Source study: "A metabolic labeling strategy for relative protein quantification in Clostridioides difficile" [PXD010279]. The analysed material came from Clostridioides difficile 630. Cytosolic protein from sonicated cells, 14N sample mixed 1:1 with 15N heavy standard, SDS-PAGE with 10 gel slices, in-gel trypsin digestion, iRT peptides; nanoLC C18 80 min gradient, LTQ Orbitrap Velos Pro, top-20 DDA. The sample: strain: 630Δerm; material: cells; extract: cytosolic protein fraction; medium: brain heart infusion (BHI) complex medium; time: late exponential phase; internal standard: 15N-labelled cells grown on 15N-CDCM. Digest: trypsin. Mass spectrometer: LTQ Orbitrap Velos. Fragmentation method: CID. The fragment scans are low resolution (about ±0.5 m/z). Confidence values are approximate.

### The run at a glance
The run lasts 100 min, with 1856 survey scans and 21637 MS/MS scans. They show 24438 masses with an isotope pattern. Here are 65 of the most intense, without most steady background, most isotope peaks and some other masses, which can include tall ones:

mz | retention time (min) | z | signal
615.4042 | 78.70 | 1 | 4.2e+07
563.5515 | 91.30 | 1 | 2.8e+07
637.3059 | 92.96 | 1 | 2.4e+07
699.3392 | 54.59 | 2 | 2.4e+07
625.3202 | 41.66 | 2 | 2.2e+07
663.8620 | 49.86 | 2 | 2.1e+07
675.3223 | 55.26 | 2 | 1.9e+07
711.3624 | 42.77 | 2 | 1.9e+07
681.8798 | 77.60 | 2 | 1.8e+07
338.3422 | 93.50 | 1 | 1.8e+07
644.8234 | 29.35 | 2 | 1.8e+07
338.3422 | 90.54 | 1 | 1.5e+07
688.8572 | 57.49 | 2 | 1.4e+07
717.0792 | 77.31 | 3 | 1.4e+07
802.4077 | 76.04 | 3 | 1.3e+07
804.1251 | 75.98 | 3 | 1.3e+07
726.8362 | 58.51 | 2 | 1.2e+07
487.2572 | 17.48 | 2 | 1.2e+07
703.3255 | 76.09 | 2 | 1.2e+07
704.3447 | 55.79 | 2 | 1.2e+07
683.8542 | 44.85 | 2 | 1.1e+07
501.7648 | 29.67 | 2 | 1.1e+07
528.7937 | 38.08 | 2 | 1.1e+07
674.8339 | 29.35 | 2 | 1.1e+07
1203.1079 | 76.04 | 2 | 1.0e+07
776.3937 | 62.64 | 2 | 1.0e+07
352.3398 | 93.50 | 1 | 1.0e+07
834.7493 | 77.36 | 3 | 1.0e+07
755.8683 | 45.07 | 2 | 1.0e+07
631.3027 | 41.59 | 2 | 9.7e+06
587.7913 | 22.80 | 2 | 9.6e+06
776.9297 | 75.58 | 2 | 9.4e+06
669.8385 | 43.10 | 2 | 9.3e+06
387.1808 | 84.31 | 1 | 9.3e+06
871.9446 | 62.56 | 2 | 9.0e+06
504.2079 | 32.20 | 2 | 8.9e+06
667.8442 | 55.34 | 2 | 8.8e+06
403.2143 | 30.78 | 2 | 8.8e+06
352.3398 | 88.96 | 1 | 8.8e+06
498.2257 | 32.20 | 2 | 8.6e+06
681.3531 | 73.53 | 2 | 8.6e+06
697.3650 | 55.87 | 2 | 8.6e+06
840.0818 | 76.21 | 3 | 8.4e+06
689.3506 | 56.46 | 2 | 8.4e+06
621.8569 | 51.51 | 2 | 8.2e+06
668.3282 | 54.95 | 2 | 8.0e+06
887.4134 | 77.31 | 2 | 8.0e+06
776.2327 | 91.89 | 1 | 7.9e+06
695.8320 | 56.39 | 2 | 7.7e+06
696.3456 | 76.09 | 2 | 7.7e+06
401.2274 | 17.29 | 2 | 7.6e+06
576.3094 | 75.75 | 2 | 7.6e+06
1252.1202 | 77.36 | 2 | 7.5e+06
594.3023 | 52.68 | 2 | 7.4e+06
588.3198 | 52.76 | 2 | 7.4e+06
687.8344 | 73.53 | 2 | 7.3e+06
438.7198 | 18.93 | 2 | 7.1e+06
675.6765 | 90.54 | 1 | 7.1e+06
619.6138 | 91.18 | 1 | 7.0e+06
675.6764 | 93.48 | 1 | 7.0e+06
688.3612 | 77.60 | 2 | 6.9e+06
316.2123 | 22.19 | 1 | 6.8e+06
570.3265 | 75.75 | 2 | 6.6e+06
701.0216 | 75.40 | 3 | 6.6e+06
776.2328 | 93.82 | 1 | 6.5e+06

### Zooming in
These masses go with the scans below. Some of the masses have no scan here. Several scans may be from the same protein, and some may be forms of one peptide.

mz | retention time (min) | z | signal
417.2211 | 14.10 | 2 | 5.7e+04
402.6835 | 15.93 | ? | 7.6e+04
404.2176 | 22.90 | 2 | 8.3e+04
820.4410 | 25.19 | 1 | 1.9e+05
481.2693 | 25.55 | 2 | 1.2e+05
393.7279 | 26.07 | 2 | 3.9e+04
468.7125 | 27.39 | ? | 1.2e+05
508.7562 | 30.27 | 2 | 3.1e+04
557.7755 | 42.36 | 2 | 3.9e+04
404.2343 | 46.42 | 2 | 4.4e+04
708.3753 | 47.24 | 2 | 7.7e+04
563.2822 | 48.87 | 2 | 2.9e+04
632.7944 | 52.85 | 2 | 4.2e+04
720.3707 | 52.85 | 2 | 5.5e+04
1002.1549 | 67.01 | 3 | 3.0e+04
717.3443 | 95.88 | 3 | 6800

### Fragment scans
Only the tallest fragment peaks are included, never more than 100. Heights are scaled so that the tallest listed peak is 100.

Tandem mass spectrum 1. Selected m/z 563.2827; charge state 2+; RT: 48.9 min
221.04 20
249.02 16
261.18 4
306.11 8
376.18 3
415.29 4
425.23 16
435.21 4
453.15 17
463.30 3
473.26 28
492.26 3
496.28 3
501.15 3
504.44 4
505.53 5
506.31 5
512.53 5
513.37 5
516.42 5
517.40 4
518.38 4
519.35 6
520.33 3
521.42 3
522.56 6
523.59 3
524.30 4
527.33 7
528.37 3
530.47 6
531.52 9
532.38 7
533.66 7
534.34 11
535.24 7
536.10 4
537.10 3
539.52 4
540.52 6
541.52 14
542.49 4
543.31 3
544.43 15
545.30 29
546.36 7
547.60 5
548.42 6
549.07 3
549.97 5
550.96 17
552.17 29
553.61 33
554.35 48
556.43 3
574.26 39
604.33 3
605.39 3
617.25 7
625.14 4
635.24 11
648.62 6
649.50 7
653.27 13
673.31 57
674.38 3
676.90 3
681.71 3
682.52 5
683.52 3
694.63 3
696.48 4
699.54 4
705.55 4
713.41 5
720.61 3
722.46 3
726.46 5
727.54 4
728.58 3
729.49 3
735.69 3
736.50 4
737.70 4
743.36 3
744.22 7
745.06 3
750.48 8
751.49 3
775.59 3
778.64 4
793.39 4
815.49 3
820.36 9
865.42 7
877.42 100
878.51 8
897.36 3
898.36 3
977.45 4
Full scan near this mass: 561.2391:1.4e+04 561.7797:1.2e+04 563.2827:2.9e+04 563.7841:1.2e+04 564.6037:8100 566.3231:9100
Shortlist:
#1 TFGFVTPDNK (99%)
From: Ribonuclease R (rnr, Q185A2)
Marked peaks:
221.04 a2
249.02 b2
261.18 y2
306.11 b3
376.18 y3
425.23 a4
435.21 b4-H2O
453.15 b4
473.26 y4
534.34 b5-H2O
552.17 b5
554.35 precursor-H2O^2
574.26 y5
635.24 b6-H2O
653.27 b6
673.31 y6
674.38 y6 13C
750.48 b7
751.49 b7 13C
820.36 y7
865.42 b8
877.42 y8
878.51 y8 13C

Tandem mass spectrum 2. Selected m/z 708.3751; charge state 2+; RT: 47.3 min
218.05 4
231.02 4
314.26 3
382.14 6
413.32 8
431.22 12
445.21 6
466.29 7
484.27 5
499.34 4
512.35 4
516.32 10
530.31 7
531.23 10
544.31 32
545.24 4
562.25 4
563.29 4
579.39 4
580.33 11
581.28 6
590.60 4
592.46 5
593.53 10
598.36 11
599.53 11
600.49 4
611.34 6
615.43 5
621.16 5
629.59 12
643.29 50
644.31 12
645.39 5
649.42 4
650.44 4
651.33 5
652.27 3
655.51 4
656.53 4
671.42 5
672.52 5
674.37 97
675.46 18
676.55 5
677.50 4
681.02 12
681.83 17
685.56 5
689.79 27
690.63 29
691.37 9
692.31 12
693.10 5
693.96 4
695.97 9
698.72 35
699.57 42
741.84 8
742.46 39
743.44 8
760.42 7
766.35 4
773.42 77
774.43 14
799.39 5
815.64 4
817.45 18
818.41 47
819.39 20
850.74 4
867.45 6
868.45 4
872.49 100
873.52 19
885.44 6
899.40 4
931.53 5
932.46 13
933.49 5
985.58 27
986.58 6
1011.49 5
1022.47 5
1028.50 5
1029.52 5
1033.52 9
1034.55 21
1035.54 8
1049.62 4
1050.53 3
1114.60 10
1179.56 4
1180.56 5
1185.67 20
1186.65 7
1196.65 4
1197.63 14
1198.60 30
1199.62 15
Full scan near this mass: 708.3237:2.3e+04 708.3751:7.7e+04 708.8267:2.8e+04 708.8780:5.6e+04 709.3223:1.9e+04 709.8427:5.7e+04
Shortlist:
#1 VMAEIVVPATEEK (99%)
From: Ribonuclease R (rnr, Q185A2)
Marked peaks:
431.22 b4
516.32 a5
544.31 b5
545.24 b5 13C
593.53 y11^2
643.29 b6
644.31 b6 13C
674.37 y6
675.46 y6 13C
699.57 precursor-H2O^2
742.46 b7
743.44 b7 13C
773.42 y7
774.43 y7 13C
872.49 y8
873.52 y8 13C
985.58 y9
986.58 y9 13C
1011.49 b10
1114.60 y10
1185.67 y11
1186.65 y11 13C

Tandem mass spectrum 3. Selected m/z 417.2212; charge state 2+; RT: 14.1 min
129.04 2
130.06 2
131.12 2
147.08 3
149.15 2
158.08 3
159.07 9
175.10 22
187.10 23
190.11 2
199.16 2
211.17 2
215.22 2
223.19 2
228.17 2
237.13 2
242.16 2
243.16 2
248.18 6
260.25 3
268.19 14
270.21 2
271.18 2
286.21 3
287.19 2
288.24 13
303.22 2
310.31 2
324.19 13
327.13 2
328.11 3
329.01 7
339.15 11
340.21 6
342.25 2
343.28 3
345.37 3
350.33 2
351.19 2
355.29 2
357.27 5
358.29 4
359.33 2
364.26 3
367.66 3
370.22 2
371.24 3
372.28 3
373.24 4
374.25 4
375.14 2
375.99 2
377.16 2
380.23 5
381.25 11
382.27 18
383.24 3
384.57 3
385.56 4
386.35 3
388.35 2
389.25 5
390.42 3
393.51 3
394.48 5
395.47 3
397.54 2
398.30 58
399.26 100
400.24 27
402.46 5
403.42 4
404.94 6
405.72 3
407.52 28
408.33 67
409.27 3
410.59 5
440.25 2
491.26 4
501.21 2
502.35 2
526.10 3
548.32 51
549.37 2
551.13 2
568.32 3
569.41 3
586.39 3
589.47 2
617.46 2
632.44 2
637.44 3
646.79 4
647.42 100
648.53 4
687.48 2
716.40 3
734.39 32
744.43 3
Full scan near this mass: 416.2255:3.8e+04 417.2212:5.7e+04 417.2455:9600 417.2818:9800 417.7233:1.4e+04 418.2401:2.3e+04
Shortlist:
#1 VSVGNETK (99%)
From: Ferredoxin--NADP(+) reductase subunit alpha (CD630_15360, Q18C55)
Marked peaks:
147.08 y1
159.07 a2
187.10 b2
248.18 y2
268.19 b3-H2O
286.21 b3
324.19 y6^2
343.28 b4
377.16 y3
408.33 precursor-H2O^2
491.26 y4
548.32 y5
549.37 y5 13C
568.32 b6-H2O
586.39 b6
647.42 y6
648.53 y6 13C
716.40 y7-H2O
734.39 y7

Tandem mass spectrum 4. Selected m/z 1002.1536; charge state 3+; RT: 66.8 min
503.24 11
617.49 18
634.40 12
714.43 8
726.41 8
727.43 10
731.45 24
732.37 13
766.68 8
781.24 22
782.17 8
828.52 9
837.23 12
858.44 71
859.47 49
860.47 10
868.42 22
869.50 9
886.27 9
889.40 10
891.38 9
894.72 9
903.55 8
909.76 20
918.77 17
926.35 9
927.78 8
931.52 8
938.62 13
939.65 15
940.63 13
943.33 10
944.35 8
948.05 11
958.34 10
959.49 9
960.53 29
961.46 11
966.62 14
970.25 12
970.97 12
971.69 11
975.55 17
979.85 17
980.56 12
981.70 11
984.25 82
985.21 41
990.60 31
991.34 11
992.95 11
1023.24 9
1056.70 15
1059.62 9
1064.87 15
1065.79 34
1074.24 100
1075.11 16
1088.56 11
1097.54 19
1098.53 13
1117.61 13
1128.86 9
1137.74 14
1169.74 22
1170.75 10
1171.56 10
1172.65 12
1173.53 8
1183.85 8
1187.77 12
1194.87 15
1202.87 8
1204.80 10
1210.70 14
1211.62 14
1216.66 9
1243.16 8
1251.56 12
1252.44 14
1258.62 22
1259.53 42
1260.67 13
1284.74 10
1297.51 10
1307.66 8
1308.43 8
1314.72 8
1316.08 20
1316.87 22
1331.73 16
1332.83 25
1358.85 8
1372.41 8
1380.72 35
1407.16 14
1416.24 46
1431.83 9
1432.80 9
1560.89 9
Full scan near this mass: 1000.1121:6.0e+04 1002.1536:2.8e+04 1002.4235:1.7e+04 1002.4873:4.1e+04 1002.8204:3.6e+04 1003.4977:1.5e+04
Shortlist:
#1 KDIEDSGIPTLYVEIDQQTQNNEQAR (99%)
From: (R)-2-hydroxyisocaproyl-CoA dehydratase beta subunit (hadC, Q5U923)
Marked peaks:
503.24 y4
617.49 y5
714.43 y6-NH3
727.43 b7-H2O
731.45 y6
732.37 y6 13C
781.24 b14^2
837.23 y14^2
858.44 b8
859.47 y7
860.47 y7 13C
918.77 y15^2
960.53 y8
961.46 y8 13C
1023.24 b18^2
1056.70 b10
1074.24 y18^2
1088.56 y9
1137.74 b20^2
1169.74 b11
1170.75 b11 13C
1194.87 b21^2
1202.87 y21^2
1216.66 y10
1331.73 y11
1332.83 b12
1372.41 y24-H2O^2
1431.83 b13
1432.80 b13 13C
1560.89 b14

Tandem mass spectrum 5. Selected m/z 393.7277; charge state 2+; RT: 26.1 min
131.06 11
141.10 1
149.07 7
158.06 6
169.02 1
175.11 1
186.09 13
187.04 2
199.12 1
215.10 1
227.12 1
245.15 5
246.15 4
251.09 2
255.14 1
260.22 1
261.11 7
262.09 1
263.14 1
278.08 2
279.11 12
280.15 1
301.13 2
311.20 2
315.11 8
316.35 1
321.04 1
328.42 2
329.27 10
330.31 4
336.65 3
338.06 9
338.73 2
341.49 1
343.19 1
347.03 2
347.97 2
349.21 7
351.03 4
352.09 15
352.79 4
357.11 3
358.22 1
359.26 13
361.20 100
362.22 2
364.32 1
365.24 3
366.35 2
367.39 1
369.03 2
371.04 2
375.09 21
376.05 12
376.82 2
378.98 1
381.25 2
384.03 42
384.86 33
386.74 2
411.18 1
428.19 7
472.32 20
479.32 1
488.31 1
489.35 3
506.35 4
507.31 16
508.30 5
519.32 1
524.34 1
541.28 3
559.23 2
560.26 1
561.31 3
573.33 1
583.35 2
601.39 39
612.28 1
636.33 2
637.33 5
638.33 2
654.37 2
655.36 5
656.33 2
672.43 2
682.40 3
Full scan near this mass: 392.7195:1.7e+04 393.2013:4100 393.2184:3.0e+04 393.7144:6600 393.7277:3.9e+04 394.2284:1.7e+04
Shortlist:
#1 NAEILAR (99%)
From: Ribonuclease R (rnr, Q185A2)
Marked peaks:
186.09 b2
246.15 y2
315.11 b3
359.26 y3
428.19 b4
472.32 y4
541.28 b5
583.35 y5-H2O
601.39 y5
655.36 y6-NH3
656.33 y6-NH3 13C

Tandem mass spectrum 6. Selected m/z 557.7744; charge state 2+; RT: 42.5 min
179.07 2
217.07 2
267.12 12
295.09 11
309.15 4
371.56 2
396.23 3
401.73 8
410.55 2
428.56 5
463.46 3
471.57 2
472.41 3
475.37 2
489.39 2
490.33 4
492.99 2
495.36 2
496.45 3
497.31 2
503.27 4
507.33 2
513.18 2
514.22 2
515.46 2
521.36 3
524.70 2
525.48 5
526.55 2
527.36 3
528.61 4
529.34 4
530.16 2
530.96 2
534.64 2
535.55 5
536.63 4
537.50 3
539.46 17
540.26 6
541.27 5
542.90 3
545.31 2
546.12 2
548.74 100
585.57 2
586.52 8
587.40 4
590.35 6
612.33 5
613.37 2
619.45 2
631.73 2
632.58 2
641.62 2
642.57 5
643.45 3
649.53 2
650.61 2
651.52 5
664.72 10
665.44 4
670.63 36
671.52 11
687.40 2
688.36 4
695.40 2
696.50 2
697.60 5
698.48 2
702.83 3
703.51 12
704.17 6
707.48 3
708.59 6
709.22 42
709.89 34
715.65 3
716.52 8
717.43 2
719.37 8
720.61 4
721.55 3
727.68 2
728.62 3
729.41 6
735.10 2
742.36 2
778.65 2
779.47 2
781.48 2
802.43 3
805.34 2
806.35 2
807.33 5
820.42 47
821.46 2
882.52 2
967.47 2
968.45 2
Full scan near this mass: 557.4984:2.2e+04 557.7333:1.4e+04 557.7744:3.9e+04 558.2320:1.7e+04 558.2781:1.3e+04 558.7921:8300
Shortlist:
#1 FFTESGGLEK (99%)
From: Phosphohexomutase (CD630_23180, Q185J2)
Marked peaks:
267.12 a2
295.09 b2
396.23 b3
401.73 y8-H2O^2
503.27 y5
507.33 b4-H2O
548.74 precursor-H2O^2
590.35 y6
612.33 b5
613.37 b5 13C
719.37 y7
802.43 y8-H2O
820.42 y8
967.47 y9

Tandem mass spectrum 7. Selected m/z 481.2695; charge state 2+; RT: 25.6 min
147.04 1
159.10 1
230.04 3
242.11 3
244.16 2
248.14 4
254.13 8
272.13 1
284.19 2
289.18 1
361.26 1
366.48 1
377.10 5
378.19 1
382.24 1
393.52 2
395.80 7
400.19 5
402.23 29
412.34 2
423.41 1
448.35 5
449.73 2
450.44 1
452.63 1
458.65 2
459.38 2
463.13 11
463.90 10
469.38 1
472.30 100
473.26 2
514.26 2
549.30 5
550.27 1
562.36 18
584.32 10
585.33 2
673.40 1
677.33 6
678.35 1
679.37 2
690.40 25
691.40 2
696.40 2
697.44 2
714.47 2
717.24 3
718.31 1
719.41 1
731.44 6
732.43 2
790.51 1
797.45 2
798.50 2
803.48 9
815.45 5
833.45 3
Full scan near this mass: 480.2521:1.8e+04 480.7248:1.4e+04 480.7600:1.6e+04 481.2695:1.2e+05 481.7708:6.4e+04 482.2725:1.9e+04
Shortlist:
#1 GTIQNSLTK (99%)
From: Cyclomaltodextrinase (Maltogenic alpha-amylase) (Cyclomaltodextrin dextrin-hydrolase (Decyclizing)) (CD630_21900, Q185X6)
Marked peaks:
248.14 y2
254.13 b3-H2O
400.19 b4
402.23 y7^2
448.35 y4
472.30 precursor-H2O^2
562.36 y5
584.32 b6-NH3
585.33 b6-NH3 13C
690.40 y6
691.40 y6 13C
697.44 b7-NH3
714.47 b7
797.45 b8-H2O
798.50 b8-NH3
803.48 y7
815.45 b8

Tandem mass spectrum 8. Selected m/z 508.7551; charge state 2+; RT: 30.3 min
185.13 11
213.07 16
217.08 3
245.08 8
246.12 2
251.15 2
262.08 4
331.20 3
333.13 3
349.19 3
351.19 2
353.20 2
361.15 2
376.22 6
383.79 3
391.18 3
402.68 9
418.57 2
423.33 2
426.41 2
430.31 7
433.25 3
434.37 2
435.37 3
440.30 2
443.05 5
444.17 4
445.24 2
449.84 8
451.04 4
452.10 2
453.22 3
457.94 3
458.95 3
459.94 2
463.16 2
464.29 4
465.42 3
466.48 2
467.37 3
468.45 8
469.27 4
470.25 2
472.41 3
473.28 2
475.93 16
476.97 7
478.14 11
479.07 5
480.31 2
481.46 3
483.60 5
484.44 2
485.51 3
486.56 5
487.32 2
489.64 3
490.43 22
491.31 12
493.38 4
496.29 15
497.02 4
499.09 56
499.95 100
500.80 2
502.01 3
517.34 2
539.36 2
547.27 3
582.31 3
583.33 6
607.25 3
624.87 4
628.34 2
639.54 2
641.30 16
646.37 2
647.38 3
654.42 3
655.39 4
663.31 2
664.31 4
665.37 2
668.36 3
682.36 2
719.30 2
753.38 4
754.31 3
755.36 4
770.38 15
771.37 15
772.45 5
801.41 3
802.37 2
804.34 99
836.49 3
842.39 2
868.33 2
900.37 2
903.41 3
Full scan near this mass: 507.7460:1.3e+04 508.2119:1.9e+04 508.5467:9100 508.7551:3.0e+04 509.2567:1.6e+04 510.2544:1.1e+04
Shortlist:
#1 IVYYESSR (99%)
From: Radical SAM domain-containing protein (CD630_07130, Q189Q5)
Marked peaks:
185.13 a2
213.07 b2
245.08 y2-NH3
262.08 y2
331.20 y3-H2O
349.19 y3
376.22 b3
402.68 y6^2
478.14 y4
479.07 y4 13C
499.95 precursor-H2O^2
539.36 b4
641.30 y5
668.36 b5
755.36 b6
804.34 y6
842.39 b7
903.41 y7

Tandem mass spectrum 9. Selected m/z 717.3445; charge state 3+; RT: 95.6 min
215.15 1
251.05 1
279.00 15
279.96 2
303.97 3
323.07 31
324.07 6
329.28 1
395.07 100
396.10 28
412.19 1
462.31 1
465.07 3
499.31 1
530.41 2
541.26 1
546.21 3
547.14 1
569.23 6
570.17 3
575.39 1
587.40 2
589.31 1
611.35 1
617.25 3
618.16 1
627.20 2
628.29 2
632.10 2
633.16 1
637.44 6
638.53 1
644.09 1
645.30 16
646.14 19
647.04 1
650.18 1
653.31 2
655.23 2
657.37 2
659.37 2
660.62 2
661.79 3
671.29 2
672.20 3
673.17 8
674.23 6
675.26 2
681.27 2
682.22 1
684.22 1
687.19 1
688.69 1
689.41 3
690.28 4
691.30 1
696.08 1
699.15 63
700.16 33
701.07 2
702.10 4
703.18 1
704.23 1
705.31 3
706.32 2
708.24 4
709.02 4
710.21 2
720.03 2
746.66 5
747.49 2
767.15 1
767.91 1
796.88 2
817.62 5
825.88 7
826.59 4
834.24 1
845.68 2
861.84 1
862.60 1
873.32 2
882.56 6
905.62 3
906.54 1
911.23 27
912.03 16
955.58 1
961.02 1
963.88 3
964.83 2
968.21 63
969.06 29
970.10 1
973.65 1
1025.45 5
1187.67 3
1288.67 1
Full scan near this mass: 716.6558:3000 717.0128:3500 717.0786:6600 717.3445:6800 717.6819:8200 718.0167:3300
Shortlist: not identified

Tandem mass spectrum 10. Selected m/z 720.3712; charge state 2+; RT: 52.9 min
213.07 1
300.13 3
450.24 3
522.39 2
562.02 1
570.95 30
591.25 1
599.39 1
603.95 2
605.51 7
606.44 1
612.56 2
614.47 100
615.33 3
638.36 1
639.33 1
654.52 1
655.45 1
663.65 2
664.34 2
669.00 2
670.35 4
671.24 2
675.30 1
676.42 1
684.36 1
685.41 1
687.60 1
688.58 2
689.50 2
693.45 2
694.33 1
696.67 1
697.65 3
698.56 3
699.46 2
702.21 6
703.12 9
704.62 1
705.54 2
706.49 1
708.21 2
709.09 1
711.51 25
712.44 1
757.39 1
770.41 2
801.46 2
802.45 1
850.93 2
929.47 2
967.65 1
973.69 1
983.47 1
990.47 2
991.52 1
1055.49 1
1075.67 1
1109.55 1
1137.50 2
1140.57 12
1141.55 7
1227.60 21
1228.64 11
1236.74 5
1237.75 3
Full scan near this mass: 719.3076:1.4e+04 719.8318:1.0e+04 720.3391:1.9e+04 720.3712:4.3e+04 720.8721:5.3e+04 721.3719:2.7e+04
Shortlist:
#1 IVSPNQMGYFVGK (99%)
From: Ribonuclease R (rnr, Q185A2)
Marked peaks:
300.13 b3
450.24 y4
570.95 y10^2
614.47 y11^2
670.35 y6
671.24 y6 13C
711.51 precursor-H2O^2
801.46 y7
802.45 y7 13C
929.47 y8
990.47 b9
991.52 b9 13C
1137.50 b10
1140.57 y10
1141.55 y10 13C
1227.60 y11
1228.64 y11 13C
1236.74 b11
1237.75 b11 13C

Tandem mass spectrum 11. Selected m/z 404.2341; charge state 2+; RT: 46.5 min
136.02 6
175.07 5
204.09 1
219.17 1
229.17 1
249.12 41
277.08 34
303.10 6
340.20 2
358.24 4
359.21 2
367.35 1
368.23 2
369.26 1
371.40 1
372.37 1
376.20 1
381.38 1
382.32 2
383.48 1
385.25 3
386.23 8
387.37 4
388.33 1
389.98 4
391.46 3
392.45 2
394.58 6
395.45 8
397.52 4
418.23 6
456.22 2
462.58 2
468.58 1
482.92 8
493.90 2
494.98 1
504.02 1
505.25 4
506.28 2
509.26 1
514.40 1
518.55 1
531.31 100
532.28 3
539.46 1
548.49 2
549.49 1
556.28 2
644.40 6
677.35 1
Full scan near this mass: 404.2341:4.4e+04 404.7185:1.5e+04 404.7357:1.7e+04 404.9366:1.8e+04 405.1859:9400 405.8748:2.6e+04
Shortlist:
#1 YLLDVGK (99%)
From: Cyclomaltodextrinase (Maltogenic alpha-amylase) (Cyclomaltodextrin dextrin-hydrolase (Decyclizing)) (CD630_21900, Q185X6)
Marked peaks:
249.12 a2
277.08 b2
303.10 y3
418.23 y4
505.25 b4
531.31 y5
532.28 y5 13C
644.40 y6

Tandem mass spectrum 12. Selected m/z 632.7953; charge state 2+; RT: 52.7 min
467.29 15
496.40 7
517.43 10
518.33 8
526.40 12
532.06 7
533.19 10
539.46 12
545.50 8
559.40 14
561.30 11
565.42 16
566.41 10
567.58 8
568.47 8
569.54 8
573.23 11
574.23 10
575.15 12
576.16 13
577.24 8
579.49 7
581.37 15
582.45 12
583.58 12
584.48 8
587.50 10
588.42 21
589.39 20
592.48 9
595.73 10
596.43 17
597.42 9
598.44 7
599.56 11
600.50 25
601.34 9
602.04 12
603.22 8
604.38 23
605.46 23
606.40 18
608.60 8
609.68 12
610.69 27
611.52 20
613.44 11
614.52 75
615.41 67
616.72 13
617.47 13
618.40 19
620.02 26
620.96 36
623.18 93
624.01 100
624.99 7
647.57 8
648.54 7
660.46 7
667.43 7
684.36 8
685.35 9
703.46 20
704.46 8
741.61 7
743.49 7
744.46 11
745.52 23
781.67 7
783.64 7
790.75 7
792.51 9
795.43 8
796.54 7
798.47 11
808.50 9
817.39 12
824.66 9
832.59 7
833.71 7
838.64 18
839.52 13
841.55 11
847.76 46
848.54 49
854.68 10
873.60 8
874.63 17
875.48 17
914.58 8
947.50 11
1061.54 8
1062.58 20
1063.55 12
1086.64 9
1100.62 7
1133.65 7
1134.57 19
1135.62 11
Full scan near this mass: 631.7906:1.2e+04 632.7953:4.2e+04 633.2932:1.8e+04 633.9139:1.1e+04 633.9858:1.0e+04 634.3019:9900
Shortlist: no reliable match

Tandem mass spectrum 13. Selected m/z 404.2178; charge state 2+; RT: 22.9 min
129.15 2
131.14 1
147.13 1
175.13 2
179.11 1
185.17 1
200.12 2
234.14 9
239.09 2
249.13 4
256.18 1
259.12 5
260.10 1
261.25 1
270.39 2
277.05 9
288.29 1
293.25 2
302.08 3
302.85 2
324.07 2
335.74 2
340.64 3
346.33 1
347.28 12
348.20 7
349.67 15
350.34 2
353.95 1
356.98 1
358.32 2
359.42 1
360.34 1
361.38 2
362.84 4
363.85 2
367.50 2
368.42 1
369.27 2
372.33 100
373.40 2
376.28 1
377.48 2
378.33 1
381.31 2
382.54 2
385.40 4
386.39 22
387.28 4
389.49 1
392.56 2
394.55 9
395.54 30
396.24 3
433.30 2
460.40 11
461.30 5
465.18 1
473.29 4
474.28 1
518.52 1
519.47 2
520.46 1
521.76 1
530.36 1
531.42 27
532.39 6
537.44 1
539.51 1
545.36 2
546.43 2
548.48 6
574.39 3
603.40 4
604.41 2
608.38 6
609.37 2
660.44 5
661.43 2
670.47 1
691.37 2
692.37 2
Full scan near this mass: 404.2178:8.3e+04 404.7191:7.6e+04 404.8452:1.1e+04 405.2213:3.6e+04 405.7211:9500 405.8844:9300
Shortlist:
#1 M(ox)EAILSK (99%)
From: (R)-2-hydroxyisocaproyl-CoA dehydratase beta subunit (hadC, Q5U923)
Marked peaks:
234.14 y2
249.13 a2
259.12 b2-H2O
277.05 b2
347.28 y3
348.20 b3
395.54 precursor-H2O^2
460.40 y4
461.30 b4
531.42 y5
532.39 y5 13C
574.39 b5
660.44 y6

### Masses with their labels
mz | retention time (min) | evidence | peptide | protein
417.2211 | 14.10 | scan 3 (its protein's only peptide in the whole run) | VSVGNETK | Ferredoxin--NADP(+) reductase subunit alpha (Q18C55) (rests on one peptide)
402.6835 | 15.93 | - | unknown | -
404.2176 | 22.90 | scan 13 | M(ox)EAILSK | hadC
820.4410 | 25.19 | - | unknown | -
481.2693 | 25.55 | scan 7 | GTIQNSLTK | Cyclomaltodextrinase (Maltogenic alpha-amylase) (Cyclomaltodextrin dextrin-hydrolase (Decyclizing)) (Q185X6)
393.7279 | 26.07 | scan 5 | NAEILAR | rnr
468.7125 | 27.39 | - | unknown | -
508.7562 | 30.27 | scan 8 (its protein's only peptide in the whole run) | IVYYESSR | Radical SAM domain-containing protein (Q189Q5) (rests on one peptide)
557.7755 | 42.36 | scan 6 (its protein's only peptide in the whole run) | FFTESGGLEK | Phosphohexomutase (Q185J2) (rests on one peptide)
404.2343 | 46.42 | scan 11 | YLLDVGK | Cyclomaltodextrinase (Maltogenic alpha-amylase) (Cyclomaltodextrin dextrin-hydrolase (Decyclizing)) (Q185X6)
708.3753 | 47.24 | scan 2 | VMAEIVVPATEEK | rnr
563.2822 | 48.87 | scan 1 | TFGFVTPDNK | rnr
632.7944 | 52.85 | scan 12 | unknown | -
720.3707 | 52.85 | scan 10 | IVSPNQMGYFVGK | rnr
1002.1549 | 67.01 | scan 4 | KDIEDSGIPTLYVEIDQQTQNNEQAR | hadC
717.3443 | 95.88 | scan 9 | unknown | -

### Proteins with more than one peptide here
- Scans 1, 2, 5 and 10: 4 peptides of Ribonuclease R (rnr, Q185A2). These scans cover residues 61-73, 110-122, 148-157 and 397-403 of its 711 residues.
- Scans 4 and 13: 2 peptides of (R)-2-hydroxyisocaproyl-CoA dehydratase beta subunit (hadC, Q5U923). These scans cover residues 1-7 and 337-362 of its 375 residues.
- Scans 7 and 11: 2 peptides of Cyclomaltodextrinase (Maltogenic alpha-amylase) (Cyclomaltodextrin dextrin-hydrolase (Decyclizing)) (CD630_21900, Q185X6). These scans cover residues 17-25 and 355-361 of its 627 residues.